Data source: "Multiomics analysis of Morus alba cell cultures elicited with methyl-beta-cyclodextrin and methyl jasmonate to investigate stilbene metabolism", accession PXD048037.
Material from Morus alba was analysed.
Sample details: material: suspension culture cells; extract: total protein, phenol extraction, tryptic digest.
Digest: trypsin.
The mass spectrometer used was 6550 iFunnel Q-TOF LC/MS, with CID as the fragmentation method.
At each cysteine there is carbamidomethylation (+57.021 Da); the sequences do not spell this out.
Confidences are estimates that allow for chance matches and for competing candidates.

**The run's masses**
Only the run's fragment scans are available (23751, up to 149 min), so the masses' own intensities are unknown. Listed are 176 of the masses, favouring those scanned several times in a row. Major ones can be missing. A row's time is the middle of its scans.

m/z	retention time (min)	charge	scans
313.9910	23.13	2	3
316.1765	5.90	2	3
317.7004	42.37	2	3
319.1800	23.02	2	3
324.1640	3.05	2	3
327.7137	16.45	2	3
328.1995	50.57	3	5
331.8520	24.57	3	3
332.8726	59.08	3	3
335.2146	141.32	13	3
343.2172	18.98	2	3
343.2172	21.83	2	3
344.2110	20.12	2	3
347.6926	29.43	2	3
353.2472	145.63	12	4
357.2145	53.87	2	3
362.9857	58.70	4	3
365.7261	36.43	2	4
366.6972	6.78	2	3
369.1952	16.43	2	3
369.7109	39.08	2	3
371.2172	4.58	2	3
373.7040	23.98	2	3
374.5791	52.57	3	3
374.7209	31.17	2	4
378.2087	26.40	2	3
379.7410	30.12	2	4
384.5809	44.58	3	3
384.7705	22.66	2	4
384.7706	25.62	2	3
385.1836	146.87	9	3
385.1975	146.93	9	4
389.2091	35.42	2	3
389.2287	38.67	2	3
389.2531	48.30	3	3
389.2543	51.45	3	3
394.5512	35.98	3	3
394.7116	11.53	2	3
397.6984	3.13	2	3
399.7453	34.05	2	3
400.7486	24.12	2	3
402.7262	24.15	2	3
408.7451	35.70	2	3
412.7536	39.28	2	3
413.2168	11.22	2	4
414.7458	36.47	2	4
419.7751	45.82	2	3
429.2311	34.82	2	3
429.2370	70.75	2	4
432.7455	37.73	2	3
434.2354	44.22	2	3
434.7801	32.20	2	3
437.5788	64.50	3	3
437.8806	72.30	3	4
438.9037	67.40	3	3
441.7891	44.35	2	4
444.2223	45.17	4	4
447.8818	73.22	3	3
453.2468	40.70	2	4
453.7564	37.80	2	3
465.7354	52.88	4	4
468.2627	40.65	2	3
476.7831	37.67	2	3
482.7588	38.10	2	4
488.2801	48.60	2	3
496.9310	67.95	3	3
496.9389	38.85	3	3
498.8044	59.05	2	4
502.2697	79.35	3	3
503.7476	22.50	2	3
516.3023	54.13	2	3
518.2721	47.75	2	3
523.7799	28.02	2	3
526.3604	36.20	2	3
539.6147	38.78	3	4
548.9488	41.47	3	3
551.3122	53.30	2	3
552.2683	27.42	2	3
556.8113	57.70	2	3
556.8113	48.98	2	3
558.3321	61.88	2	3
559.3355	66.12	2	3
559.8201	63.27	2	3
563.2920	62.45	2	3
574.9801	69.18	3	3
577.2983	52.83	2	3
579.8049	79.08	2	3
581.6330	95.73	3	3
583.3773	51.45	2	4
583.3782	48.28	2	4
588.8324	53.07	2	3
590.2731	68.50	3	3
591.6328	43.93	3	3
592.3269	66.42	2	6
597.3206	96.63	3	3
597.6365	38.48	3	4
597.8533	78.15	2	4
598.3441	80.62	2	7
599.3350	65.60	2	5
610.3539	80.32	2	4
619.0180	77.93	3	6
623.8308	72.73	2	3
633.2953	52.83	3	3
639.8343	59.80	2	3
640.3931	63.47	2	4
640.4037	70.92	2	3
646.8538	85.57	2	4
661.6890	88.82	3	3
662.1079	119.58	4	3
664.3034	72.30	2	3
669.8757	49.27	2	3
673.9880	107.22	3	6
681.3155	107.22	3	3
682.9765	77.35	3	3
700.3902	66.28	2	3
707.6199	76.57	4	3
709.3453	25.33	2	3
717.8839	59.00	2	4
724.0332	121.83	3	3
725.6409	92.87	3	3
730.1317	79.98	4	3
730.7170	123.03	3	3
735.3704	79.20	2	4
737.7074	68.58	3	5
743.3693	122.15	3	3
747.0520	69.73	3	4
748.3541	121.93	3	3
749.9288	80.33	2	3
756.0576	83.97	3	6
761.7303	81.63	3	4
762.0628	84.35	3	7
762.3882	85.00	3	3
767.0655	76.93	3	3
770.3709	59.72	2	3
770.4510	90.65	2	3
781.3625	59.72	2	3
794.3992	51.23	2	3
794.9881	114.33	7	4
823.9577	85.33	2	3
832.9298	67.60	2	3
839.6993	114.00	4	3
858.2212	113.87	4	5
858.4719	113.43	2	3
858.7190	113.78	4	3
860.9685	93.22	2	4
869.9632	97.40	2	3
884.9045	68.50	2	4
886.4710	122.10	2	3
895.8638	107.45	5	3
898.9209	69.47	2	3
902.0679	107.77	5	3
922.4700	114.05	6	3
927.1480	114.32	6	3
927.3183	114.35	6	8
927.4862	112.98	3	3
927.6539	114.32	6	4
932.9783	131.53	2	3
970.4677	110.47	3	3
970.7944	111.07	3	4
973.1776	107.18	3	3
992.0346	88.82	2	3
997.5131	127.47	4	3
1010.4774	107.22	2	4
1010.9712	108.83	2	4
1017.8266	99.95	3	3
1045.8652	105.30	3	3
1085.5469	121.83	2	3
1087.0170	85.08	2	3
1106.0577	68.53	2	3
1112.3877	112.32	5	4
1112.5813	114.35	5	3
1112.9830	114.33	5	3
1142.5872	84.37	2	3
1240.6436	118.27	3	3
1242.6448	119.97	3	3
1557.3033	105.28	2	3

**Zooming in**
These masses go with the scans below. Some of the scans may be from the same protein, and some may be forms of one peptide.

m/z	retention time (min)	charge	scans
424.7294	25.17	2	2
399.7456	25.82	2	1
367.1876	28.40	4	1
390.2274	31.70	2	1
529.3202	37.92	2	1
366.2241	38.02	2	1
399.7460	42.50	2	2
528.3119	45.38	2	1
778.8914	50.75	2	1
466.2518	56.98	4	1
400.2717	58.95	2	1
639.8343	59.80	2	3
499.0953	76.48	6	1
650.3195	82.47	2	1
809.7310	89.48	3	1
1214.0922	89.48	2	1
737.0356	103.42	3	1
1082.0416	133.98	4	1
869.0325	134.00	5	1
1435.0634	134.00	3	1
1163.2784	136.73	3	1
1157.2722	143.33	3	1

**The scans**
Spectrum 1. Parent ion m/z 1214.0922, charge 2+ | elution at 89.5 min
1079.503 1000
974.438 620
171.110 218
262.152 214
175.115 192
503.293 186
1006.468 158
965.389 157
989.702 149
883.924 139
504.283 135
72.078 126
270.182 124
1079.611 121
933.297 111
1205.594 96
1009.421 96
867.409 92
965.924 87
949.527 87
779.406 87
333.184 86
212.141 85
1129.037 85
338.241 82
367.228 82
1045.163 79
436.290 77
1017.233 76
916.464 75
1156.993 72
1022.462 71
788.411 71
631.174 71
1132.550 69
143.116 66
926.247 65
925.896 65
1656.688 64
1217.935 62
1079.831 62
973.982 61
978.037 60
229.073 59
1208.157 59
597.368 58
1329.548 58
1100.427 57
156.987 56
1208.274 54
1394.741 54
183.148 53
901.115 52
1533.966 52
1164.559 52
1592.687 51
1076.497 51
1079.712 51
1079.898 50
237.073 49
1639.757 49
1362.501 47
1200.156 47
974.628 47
Best candidate: GLVPLPGSNNESWCQGLDGLASR 99%
Protein: Fructose-bisphosphate aldolase (L484_025843, W9R2N5, Morus notabilis)
Fragment annotation: 1079.503 -> y20^2, 974.438 -> y18^2, 171.110 -> b2, 262.152 -> y2, 503.293 -> y5, 72.078 -> immonium V, 270.182 -> b3, 1205.594 -> parent-17^2, 965.924 -> y18-17^2, 949.527 -> b10, 333.184 -> y3, 1129.037 -> y21^2, 367.228 -> b4, 1022.462 -> y19-17^2, 788.411 -> y8, 143.116 -> a2, 925.896 -> y17^2, 1592.687 -> y14, 1076.497 -> y10, 1639.757 -> b15

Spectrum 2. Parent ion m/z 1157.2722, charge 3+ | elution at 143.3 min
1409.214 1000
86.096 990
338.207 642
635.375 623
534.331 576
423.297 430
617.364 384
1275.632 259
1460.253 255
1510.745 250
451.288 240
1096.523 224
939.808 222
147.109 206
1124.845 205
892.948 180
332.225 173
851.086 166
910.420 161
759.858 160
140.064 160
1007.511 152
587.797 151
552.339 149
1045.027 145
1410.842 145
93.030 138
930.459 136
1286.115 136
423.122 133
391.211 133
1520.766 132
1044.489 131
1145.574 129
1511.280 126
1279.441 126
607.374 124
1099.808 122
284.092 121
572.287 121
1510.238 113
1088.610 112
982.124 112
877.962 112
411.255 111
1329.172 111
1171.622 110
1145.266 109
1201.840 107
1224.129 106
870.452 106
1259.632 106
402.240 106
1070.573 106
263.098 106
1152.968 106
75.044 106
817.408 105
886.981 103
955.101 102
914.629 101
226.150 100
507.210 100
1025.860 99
Best candidate: [Gln->pyro-Glu]-QLLLTTPGLGEYISGAILFEETLYQSTTDGKK 60%; alternatively other 40%
Protein: Fructose-bisphosphate aldolase (L484_025843, W9R2N5, Morus notabilis), if the peptide is right
Fragment annotation: 1409.214 -> y26^2, 86.096 -> immonium L/I, 338.207 -> b3, 635.375 -> b6-18, 534.331 -> b5-18, 423.297 -> a4, 1275.632 -> y23^2, 1510.745 -> y28^2 iso1, 451.288 -> b4, 332.225 -> y3, 552.339 -> b5, 1510.238 -> y28^2, 1088.610 -> b11-18, 507.210 -> int. FEET

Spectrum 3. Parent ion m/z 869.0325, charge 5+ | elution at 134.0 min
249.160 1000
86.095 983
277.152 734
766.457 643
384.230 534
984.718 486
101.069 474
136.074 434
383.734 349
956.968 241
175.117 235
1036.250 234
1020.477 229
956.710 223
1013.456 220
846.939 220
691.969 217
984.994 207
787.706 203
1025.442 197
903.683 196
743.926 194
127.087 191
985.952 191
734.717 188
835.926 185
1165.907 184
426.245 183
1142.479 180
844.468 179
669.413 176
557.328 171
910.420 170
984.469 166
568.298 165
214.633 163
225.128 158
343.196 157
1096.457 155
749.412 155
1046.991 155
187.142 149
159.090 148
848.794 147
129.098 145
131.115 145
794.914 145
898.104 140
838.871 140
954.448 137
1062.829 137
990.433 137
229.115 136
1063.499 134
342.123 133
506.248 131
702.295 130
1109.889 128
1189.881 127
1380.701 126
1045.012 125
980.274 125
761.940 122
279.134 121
Best candidate: none found

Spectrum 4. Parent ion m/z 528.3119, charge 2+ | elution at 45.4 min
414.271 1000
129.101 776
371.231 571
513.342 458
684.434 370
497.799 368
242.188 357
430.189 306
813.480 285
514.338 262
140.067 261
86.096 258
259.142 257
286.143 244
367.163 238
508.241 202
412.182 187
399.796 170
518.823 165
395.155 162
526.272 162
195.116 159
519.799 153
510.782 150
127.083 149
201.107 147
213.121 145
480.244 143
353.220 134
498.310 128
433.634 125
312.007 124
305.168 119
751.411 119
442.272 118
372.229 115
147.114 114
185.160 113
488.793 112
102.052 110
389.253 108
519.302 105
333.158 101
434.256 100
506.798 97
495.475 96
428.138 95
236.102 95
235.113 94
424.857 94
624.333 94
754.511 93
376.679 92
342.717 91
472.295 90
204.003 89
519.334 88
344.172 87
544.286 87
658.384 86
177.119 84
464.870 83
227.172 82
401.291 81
Best candidate: EEK[Carbamyl]IVPGIK 85%; alternatively other 15%
Protein: Fructose-bisphosphate aldolase (L484_025843, W9R2N5, Morus notabilis)
Fragment annotation: 414.271 -> y4, 129.101 -> y1-18, 513.342 -> y5, 242.188 -> y2-18, 430.189 -> b3, 86.096 -> immonium L/I, 412.182 -> b3-18, 519.799 -> parent-17^2, 147.114 -> y1, 519.302 -> parent-18^2, 624.333 -> b5-18

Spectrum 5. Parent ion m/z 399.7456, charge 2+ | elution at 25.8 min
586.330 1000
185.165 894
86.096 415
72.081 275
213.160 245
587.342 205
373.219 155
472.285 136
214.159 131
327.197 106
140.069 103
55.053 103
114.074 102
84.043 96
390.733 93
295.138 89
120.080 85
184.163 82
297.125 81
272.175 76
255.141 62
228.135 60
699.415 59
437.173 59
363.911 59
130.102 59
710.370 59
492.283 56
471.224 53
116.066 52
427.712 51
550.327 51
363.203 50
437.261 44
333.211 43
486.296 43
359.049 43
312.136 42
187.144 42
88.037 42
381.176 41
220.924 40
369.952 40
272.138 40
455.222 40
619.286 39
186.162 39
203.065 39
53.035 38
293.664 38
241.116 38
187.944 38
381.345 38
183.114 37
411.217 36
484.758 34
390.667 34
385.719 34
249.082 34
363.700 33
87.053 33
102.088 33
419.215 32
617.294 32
Best candidate: VINVTPR 98%
Protein: dihydropyrimidine dehydrogenase (NADP(+)) (L484_019329, W9RAZ6, Morus notabilis)
Fragment annotation: 586.330 -> y5, 185.165 -> a2, 86.096 -> immonium L/I, 72.081 -> immonium V, 213.160 -> b2, 373.219 -> y3, 472.285 -> y4, 327.197 -> b3, 390.733 -> parent-18^2, 272.175 -> y2, 255.141 -> y2-17, 228.135 -> y4-17^2, 699.415 -> y6, 293.664 -> y5^2

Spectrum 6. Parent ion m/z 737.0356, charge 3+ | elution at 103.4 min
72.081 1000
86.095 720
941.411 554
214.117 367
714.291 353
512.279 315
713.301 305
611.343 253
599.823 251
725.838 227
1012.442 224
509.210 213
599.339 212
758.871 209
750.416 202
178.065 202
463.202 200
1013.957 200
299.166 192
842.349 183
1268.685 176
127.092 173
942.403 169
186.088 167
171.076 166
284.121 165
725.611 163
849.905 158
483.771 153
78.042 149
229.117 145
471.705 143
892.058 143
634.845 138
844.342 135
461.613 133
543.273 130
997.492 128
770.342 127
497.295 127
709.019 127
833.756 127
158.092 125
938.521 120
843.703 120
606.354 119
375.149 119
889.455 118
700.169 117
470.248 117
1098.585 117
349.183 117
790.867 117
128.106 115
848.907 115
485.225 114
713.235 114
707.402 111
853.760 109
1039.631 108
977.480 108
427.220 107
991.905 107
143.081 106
Best candidate: not identified

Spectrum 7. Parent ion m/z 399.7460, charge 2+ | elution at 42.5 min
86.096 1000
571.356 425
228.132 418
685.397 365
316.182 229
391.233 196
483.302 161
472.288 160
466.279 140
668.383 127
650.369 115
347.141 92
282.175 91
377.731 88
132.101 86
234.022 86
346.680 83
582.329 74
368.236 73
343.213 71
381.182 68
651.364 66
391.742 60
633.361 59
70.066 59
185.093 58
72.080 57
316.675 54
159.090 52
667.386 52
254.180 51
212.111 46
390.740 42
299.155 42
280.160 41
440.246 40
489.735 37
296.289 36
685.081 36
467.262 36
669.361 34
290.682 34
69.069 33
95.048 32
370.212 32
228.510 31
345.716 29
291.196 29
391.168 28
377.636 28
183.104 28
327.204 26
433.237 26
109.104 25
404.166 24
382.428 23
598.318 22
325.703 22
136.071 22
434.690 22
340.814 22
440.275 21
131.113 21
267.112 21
Best candidate: LNVRPSI 99%
Protein: a variant or close relative of Catalase (A0A6G8IRL7, Morus alba)
Fragment annotation: 86.096 -> immonium L/I, 571.356 -> y5, 228.132 -> b2, 685.397 -> y6, 316.182 -> y3, 391.233 -> parent-17^2, 483.302 -> b4, 472.288 -> y4, 466.279 -> b4-17, 668.383 -> y6-17, 650.369 -> b6-17, 132.101 -> y1, 70.066 -> immonium P, 185.093 -> int. PS, 72.080 -> immonium V, 667.386 -> b6, 390.740 -> parent-18^2, 290.682 -> b5^2, 327.204 -> b3

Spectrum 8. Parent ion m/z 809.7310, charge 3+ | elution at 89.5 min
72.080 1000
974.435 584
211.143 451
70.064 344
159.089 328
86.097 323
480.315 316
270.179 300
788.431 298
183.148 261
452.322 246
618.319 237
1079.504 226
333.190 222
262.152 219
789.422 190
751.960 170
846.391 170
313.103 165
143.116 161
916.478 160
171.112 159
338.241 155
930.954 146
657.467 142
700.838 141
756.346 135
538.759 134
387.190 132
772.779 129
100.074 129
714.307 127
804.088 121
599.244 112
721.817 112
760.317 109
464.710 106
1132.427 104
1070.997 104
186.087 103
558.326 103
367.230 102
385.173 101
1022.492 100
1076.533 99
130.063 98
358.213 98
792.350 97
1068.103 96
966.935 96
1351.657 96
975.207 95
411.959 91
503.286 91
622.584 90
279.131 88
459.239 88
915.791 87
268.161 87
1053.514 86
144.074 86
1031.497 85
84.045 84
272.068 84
The same neutral mass as scan 1, in a different charge state and at about the same time. Recurring here: that scan's b2, b3, b4, y2, y3, y5, y18^2 and y20^2.
Best candidate: GLVPLPGSNNESWCQGLDGLASR 99%
Protein: Fructose-bisphosphate aldolase (L484_025843, W9R2N5, Morus notabilis)
Fragment annotation: 72.080 -> immonium V, 974.435 -> y18^2, 211.143 -> int. PL, 70.064 -> immonium P, 159.089 -> immonium W, 86.097 -> immonium L/I, 480.315 -> b5, 270.179 -> b3, 788.431 -> y8, 183.148 -> int. PL-28, 452.322 -> a5, 618.319 -> y6, 1079.504 -> y20^2, 333.190 -> y3, 262.152 -> y2, 143.116 -> a2, 916.478 -> y9, 171.112 -> b2, 538.759 -> y10^2, 1070.997 -> y20-17^2, 186.087 -> int. QG, 367.230 -> b4, 1076.533 -> y10, 1351.657 -> b13, 503.286 -> y5, 84.045 -> immonium E-18

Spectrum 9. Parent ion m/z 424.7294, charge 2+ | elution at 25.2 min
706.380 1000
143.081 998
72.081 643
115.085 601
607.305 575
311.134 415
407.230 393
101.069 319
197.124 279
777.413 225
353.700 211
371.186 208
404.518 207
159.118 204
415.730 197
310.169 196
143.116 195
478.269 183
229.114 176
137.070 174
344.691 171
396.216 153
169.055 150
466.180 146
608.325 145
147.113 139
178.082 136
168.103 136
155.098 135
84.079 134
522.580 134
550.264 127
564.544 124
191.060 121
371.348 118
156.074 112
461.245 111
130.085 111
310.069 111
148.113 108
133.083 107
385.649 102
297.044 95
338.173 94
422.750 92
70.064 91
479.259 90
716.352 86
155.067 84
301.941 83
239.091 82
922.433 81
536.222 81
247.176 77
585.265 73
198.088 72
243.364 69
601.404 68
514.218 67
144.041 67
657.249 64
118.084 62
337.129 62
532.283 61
Best candidate: AAVETMVK 99%
Protein: Short-chain type (L484_002836, W9QIF4, Morus notabilis)
Fragment annotation: 706.380 -> y6, 143.081 -> b2, 72.081 -> immonium V, 115.085 -> a2, 607.305 -> y5, 777.413 -> y7, 353.700 -> y6^2, 371.186 -> b4, 415.730 -> parent-18^2, 478.269 -> y4, 344.691 -> y6-18^2, 147.113 -> y1, 84.079 -> immonium K-17, 461.245 -> y4-17, 130.085 -> y1-17, 585.265 -> b6-18

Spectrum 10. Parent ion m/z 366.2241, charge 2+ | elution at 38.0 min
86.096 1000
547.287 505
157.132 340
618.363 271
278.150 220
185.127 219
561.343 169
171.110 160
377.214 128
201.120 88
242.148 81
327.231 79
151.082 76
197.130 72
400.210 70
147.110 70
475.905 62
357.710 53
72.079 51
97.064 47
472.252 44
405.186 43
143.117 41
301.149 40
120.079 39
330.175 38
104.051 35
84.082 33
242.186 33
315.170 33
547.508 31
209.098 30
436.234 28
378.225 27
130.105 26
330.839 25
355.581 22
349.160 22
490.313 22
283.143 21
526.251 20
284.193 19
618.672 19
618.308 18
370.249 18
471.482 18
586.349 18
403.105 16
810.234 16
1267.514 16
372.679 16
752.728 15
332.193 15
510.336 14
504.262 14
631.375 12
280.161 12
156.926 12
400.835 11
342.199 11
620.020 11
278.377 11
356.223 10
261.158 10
Best candidate: LGAIVMK 80%; alternatively other 20%
Protein: Single-stranded DNA-binding protein (L484_022283, W9SGS7, Morus notabilis), if the peptide is right
Fragment annotation: 86.096 -> immonium L/I, 157.132 -> int. AI-28, 618.363 -> y6, 278.150 -> y2, 185.127 -> int. AI, 561.343 -> y5, 171.110 -> b2, 377.214 -> y3, 242.148 -> b3, 147.110 -> y1, 357.710 -> parent-17^2, 72.079 -> immonium V, 143.117 -> a2, 104.051 -> immonium M, 490.313 -> y4, 284.193 -> int. AIV

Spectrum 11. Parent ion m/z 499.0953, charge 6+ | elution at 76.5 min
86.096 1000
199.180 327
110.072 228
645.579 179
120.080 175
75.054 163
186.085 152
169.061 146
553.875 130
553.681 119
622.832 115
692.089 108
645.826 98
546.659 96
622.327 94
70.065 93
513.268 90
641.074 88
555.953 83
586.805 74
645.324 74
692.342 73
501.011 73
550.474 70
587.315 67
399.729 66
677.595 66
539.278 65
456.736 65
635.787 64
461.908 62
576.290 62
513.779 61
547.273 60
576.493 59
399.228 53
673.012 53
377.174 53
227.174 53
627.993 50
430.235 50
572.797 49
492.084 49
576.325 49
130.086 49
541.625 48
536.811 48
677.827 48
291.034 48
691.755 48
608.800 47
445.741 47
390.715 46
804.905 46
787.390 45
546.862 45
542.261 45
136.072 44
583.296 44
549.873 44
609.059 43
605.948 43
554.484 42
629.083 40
Best candidate: LIGQFNYHHTIGDIHAFIDASRPGGPR 90%
Protein: UBA and UBX domain-containing protein (L484_014152, W9RY20, Morus notabilis)
Fragment annotation: 86.096 -> immonium L/I, 199.180 -> a2, 110.072 -> immonium H, 120.080 -> immonium F, 186.085 -> int. GQ, 622.832 -> y12^2 iso1, 622.327 -> y12^2, 70.065 -> immonium P, 513.268 -> y10^2, 555.953 -> y16^3, 586.805 -> y11^2, 456.736 -> y9^2, 547.273 -> b9-17^2, 399.228 -> y8^2, 673.012 -> y19^3, 227.174 -> b2, 390.715 -> y8-17^2, 804.905 -> y15^2, 136.072 -> immonium Y

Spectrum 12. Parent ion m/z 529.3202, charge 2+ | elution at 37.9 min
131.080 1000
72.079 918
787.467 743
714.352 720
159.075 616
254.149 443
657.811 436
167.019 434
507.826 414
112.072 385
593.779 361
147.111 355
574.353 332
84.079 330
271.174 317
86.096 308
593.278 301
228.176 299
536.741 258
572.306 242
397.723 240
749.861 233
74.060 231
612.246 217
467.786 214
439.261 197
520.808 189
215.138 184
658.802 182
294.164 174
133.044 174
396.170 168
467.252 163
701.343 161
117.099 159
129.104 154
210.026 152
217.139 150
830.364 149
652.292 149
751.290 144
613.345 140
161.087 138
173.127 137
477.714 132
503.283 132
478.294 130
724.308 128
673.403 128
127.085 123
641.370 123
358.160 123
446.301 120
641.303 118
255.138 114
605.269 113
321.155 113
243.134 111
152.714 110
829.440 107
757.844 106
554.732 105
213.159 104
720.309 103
Best candidate: unknown

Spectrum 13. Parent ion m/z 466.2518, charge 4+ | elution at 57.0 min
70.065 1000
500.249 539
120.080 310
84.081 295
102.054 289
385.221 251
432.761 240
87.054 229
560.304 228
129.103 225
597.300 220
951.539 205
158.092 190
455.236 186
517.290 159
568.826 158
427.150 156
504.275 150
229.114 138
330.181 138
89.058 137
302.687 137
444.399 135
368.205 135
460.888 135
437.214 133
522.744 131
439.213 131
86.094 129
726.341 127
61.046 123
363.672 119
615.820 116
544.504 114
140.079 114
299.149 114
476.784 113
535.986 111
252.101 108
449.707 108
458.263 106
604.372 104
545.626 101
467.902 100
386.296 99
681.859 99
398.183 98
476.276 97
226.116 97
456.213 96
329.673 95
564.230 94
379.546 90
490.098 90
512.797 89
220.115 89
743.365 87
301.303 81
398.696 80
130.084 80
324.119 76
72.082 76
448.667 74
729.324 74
Best candidate: RLDDPENASFLESIKK 90%
Protein: UBA and UBX domain-containing protein (L484_014152, W9RY20, Morus notabilis)
Fragment annotation: 70.065 -> immonium P, 500.249 -> b4, 120.080 -> immonium F, 84.081 -> immonium K-17, 102.054 -> immonium E, 385.221 -> b3, 432.761 -> y7^2, 87.054 -> immonium N, 560.304 -> y10-17^2, 129.103 -> y1-18, 597.300 -> b5, 951.539 -> y8, 568.826 -> y10^2, 302.687 -> y5^2, 86.094 -> immonium L/I, 726.341 -> b6, 363.672 -> b6^2, 299.149 -> b5^2, 458.263 -> int. ESIK, 604.372 -> y5, 681.859 -> y12^2, 476.276 -> y8^2, 456.213 -> b8^2, 379.546 -> y10^3, 130.084 -> y1-17, 729.324 -> b13-17^2

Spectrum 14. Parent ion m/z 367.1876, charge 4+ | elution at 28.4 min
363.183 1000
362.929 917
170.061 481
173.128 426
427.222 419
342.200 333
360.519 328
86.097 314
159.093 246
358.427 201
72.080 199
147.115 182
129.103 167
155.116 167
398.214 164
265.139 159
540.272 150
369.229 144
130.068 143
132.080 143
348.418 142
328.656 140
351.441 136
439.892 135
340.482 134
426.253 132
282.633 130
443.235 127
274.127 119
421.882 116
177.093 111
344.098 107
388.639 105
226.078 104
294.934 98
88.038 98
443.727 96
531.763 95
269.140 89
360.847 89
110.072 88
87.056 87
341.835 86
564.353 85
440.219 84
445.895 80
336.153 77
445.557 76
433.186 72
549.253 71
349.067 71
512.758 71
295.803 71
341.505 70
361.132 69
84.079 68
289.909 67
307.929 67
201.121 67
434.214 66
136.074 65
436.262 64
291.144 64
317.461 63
Best candidate: WSIGHSDGTRPPR 95%
Protein: Hsp70-binding protein 1 (L484_009458, W9RWP5, Morus notabilis)
Fragment annotation: 362.929 -> parent-17^4, 427.222 -> y12^3, 342.200 -> y6^2, 360.519 -> y10^3, 86.097 -> immonium L/I, 159.093 -> immonium W, 398.214 -> y11^3, 540.272 -> y10^2, 369.229 -> y3, 443.235 -> y8^2, 531.763 -> y10-17^2, 110.072 -> immonium H, 549.253 -> b10^2, 341.505 -> y9^3, 291.144 -> b5^2

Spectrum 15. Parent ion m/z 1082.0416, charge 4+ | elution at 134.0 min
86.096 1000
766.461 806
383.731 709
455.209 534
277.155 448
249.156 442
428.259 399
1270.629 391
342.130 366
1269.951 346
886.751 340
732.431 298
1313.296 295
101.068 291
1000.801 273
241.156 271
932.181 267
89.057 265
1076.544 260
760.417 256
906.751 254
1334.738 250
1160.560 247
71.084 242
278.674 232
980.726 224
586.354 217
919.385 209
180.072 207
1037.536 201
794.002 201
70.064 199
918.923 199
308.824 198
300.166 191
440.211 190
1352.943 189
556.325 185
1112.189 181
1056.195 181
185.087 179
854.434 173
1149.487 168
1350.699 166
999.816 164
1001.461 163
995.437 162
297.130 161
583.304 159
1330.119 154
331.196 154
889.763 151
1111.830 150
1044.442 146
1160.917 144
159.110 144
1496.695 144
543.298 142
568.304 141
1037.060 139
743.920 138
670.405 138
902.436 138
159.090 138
Best candidate: LYIQTLDPADEDKFDFDILDTTTIWPEDLIPLQPVGR with a sodium ion in place of a proton (+21.982 Da) (unlocalised) 40%; alternatively other 60%
Protein: Catalase (A0A6G8IRL7, Morus alba), if the peptide is right
Fragment annotation: 86.096 -> immonium L/I, 766.461 -> y7, 383.731 -> y7^2, 277.155 -> b2, 249.156 -> a2, 428.259 -> y4, 342.130 -> int. PED, 1269.951 -> y33^3, 732.431 -> b6, 760.417 -> y13^2, 1037.536 -> b9, 70.064 -> immonium P, 556.325 -> y5, 1496.695 -> b25^2, 159.090 -> immonium W

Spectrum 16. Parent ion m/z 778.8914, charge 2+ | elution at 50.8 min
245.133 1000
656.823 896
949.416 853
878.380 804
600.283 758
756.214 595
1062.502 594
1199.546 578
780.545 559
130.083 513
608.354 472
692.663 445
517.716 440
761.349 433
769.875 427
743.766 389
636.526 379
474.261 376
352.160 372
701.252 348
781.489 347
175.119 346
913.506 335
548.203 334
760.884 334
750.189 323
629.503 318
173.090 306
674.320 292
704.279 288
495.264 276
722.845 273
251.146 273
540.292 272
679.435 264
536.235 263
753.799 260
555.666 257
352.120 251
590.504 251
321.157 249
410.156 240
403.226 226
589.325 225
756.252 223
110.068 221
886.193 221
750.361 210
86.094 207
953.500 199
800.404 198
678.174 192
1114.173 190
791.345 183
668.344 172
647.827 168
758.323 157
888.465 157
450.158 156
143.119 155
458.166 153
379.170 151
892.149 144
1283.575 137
Best candidate: IMLHLASSDDAEVR 99%
Protein: Hsp70-binding protein 1 (L484_009458, W9RWP5, Morus notabilis)
Fragment annotation: 245.133 -> b2, 656.823 -> y12^2, 949.416 -> y9, 878.380 -> y8, 600.283 -> y11^2, 1062.502 -> y10, 1199.546 -> y11, 608.354 -> b5, 769.875 -> parent-18^2, 474.261 -> y4, 175.119 -> y1, 495.264 -> b4, 403.226 -> y3, 110.068 -> immonium H, 86.094 -> immonium L/I, 791.345 -> y7, 647.827 -> y12-18^2, 1283.575 -> b12

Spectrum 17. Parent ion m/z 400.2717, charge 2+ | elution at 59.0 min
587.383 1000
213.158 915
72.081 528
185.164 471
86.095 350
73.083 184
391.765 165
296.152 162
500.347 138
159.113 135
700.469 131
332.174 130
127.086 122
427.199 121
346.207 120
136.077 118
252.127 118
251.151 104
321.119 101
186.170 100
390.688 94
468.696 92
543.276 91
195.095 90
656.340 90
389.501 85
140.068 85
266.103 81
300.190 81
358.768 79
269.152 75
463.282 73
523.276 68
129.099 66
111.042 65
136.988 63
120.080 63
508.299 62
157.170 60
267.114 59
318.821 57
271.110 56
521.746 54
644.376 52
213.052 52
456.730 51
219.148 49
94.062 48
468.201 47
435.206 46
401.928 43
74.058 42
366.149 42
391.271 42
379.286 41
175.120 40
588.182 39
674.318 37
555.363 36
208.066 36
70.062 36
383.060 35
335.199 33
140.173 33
Best candidate: no peptide assigned

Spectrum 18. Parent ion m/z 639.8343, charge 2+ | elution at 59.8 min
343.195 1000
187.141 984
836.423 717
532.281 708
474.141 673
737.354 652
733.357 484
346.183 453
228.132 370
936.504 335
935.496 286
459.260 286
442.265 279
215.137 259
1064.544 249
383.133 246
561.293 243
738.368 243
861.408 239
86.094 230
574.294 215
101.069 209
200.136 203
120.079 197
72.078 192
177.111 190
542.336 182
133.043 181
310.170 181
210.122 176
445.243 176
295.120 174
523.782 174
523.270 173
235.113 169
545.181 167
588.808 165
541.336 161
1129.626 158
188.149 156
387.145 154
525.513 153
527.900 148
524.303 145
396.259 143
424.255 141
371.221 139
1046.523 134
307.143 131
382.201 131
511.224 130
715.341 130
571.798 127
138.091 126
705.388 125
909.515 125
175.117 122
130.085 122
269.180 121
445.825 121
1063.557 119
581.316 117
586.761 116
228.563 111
Best candidate: TLQVVYDIGGGR with an M+1 precursor 90%
Protein: Aspartic proteinase nepenthesin-2 (L484_007149, W9S7C8, Morus notabilis)
Fragment annotation: 343.195 -> b3, 187.141 -> a2, 836.423 -> y8, 532.281 -> y10^2, 737.354 -> y7, 346.183 -> y4, 228.132 -> int. QV, 936.504 -> y9 iso1, 935.496 -> y9, 459.260 -> y5, 442.265 -> b4, 215.137 -> b2, 86.094 -> immonium L/I, 574.294 -> y6, 101.069 -> immonium Q, 72.078 -> immonium V, 542.336 -> b5 iso1, 523.270 -> y10-18^2, 541.336 -> b5, 524.303 -> b5-17, 424.255 -> b4-18, 1046.523 -> y10-17, 175.117 -> y1, 1063.557 -> y10

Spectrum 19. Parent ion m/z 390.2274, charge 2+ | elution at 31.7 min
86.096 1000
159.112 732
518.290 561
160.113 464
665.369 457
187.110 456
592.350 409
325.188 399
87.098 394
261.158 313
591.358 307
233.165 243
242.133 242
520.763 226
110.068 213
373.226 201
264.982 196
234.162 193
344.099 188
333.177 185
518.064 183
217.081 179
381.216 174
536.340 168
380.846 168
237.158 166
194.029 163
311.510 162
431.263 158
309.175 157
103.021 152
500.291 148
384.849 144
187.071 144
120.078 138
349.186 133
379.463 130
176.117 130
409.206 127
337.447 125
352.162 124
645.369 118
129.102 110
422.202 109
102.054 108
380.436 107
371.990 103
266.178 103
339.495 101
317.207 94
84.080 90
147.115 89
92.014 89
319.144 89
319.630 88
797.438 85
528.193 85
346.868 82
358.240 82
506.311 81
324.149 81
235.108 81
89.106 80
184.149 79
Best candidate: IFSVNAK with an M+1 precursor 95%
Protein: Short-chain type (L484_002836, W9QIF4, Morus notabilis)
Fragment annotation: 86.096 -> immonium L/I, 518.290 -> y5, 665.369 -> y6, 261.158 -> b2, 233.165 -> a2, 381.216 -> parent-17^2, 431.263 -> y4, 500.291 -> y5-18, 129.102 -> y1-18, 84.080 -> immonium K-17, 147.115 -> y1

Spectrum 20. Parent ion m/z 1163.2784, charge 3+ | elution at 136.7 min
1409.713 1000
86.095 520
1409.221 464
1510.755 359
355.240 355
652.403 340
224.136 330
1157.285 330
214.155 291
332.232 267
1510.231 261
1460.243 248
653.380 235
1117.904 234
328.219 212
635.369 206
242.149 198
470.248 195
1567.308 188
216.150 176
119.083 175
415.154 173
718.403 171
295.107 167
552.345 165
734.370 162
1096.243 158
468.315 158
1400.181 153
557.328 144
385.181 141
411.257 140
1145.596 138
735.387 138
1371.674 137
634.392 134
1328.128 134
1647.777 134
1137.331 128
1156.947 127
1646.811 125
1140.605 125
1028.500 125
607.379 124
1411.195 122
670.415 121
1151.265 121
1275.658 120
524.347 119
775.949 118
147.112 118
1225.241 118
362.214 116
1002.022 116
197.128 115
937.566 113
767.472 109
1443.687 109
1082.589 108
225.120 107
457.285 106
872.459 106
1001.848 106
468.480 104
Best candidate: QLLLTTPGLGEYISGAILFEETLYQ[Deamidated]STTDGKK 80%; alternatively other 20%
Protein: Fructose-bisphosphate aldolase (L484_025843, W9R2N5, Morus notabilis), if the peptide is right
Fragment annotation: 1409.713 -> y26^2, 86.095 -> immonium L/I, 1510.755 -> y28^2, 355.240 -> b3, 652.403 -> b6-18, 224.136 -> y4^2, 1157.285 -> parent-18^3, 214.155 -> a2, 332.232 -> y3, 1460.243 -> y27^2, 653.380 -> b6-17, 242.149 -> b2, 1567.308 -> y29^2, 552.345 -> b5-17, 468.315 -> b4, 1371.674 -> y12, 1647.777 -> y14, 1028.500 -> y9, 670.415 -> b6, 147.112 -> y1, 937.566 -> b9, 767.472 -> b7, 225.120 -> b2-17

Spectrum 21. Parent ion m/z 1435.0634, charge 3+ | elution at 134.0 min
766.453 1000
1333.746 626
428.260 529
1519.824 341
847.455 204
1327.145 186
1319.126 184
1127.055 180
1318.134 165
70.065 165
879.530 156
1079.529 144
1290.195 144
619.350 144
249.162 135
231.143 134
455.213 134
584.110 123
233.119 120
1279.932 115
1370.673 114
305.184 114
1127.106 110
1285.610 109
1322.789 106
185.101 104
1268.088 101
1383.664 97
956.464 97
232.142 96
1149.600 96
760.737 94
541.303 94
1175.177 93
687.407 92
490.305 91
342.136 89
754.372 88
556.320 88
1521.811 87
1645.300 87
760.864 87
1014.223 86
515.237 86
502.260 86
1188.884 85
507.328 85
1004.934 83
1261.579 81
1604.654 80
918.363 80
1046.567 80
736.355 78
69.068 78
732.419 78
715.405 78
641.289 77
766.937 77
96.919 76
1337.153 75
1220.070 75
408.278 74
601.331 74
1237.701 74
Best candidate: LYIQTLDPADEDKFDFDILDTTTIWPEDLIPLQPVGR 90%
Protein: Catalase (A0A6G8IRL7, Morus alba)
Fragment annotation: 766.453 -> y7, 1333.746 -> y12, 428.260 -> y4, 1519.824 -> y13, 847.455 -> b7, 1327.145 -> b23-18^2, 1127.055 -> b19^2, 70.065 -> immonium P, 879.530 -> y8, 619.350 -> b5, 249.162 -> a2, 455.213 -> int. PEDL, 1285.610 -> b22^2, 1383.664 -> b24-18^2, 956.464 -> b16^2, 232.142 -> y2, 556.320 -> y5, 732.419 -> b6, 715.405 -> b6-17, 601.331 -> b5-18

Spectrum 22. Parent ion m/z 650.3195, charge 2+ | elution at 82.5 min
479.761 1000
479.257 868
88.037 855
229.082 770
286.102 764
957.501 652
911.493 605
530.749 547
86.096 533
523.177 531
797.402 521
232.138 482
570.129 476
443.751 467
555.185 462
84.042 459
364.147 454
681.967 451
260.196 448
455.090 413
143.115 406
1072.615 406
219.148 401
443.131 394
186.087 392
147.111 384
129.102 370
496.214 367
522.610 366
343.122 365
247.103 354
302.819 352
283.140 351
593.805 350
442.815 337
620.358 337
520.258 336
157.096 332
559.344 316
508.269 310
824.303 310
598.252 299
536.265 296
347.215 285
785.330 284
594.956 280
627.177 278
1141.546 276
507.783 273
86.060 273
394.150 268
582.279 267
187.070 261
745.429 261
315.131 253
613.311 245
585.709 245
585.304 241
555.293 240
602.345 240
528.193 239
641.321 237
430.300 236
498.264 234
Best candidate: [Acetyl]-ADGGPDWEGLLK 99%
Protein: Hsp70-binding protein 1 (L484_009458, W9RWP5, Morus notabilis)
Fragment annotation: 479.761 -> y8^2 iso1, 479.257 -> y8^2, 229.082 -> b2, 286.102 -> b3, 957.501 -> y8, 86.096 -> immonium L/I, 260.196 -> y2, 147.111 -> y1, 129.102 -> y1-18, 343.122 -> b4, 559.344 -> y5, 86.060 -> a1, 745.429 -> y6, 315.131 -> a4, 430.300 -> y4

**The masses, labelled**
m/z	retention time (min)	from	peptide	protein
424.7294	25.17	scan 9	AAVETMVK	Short-chain type (W9QIF4)
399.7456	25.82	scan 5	VINVTPR	dihydropyrimidine dehydrogenase (NADP(+)) (W9RAZ6)
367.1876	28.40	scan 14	WSIGHSDGTRPPR	Hsp70-binding protein 1 (W9RWP5)
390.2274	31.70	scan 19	IFSVNAK with an M+1 precursor	Short-chain type (W9QIF4)
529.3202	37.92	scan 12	unlabelled	-
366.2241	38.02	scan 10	LGAIVMK (uncertain)	Single-stranded DNA-binding protein (W9SGS7), if the peptide is right
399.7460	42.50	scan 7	LNVRPSI	a variant or close relative of Catalase (A0A6G8IRL7)
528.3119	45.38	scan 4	EEK[Carbamyl]IVPGIK	Fructose-bisphosphate aldolase (W9R2N5)
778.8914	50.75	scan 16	IMLHLASSDDAEVR	Hsp70-binding protein 1 (W9RWP5)
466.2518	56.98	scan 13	RLDDPENASFLESIKK	UBA and UBX domain-containing protein (W9RY20)
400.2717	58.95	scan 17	unlabelled	-
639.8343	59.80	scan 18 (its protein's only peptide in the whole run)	TLQVVYDIGGGR with an M+1 precursor	Aspartic proteinase nepenthesin-2 (W9S7C8) (rests on one peptide)
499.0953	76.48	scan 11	LIGQFNYHHTIGDIHAFIDASRPGGPR	UBA and UBX domain-containing protein (W9RY20)
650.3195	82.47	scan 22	[Acetyl]-ADGGPDWEGLLK	Hsp70-binding protein 1 (W9RWP5)
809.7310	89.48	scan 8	GLVPLPGSNNESWCQGLDGLASR	Fructose-bisphosphate aldolase (W9R2N5)
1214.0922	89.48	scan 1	GLVPLPGSNNESWCQGLDGLASR	Fructose-bisphosphate aldolase (W9R2N5)
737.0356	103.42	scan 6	unlabelled	-
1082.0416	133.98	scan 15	LYIQTLDPADEDKFDFDILDTTTIWPEDLIPLQPVGR and a sodium ion in place of a proton (+21.982 Da), position not fixed by the fragments (only a guess)	Catalase (A0A6G8IRL7), if the peptide is right
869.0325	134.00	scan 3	unlabelled	-
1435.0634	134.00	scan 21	LYIQTLDPADEDKFDFDILDTTTIWPEDLIPLQPVGR	Catalase (A0A6G8IRL7)
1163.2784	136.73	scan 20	QLLLTTPGLGEYISGAILFEETLYQ[Deamidated]STTDGKK (uncertain)	Fructose-bisphosphate aldolase (W9R2N5), if the peptide is right
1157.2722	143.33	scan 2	[Gln->pyro-Glu]-QLLLTTPGLGEYISGAILFEETLYQSTTDGKK (uncertain)	Fructose-bisphosphate aldolase (W9R2N5), if the peptide is right

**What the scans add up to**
- Scans 1, 4 and 8: 2 peptides of Fructose-bisphosphate aldolase (L484_025843, W9R2N5, Morus notabilis). These scans cover residues 130-138 and 142-164 of its 390 residues. Scans 2 and 20 may belong here too.
- Scans 7 and 21: 2 peptides of Catalase (A0A6G8IRL7, Morus alba) or of its close relatives. Scan 15 may belong here too.
- Scans 9 and 19: 2 peptides of Short-chain type (L484_002836, W9QIF4, Morus notabilis). These scans cover residues 133-139 and 183-190 of its 270 residues.
- Scans 11 and 13: 2 peptides of UBA and UBX domain-containing protein (L484_014152, W9RY20, Morus notabilis). These scans cover residues 130-145 and 236-262 of its 297 residues.
- Scans 14, 16 and 22: 3 peptides of Hsp70-binding protein 1 (L484_009458, W9RWP5, Morus notabilis). These scans cover residues 2-26 and 230-243 of its 397 residues.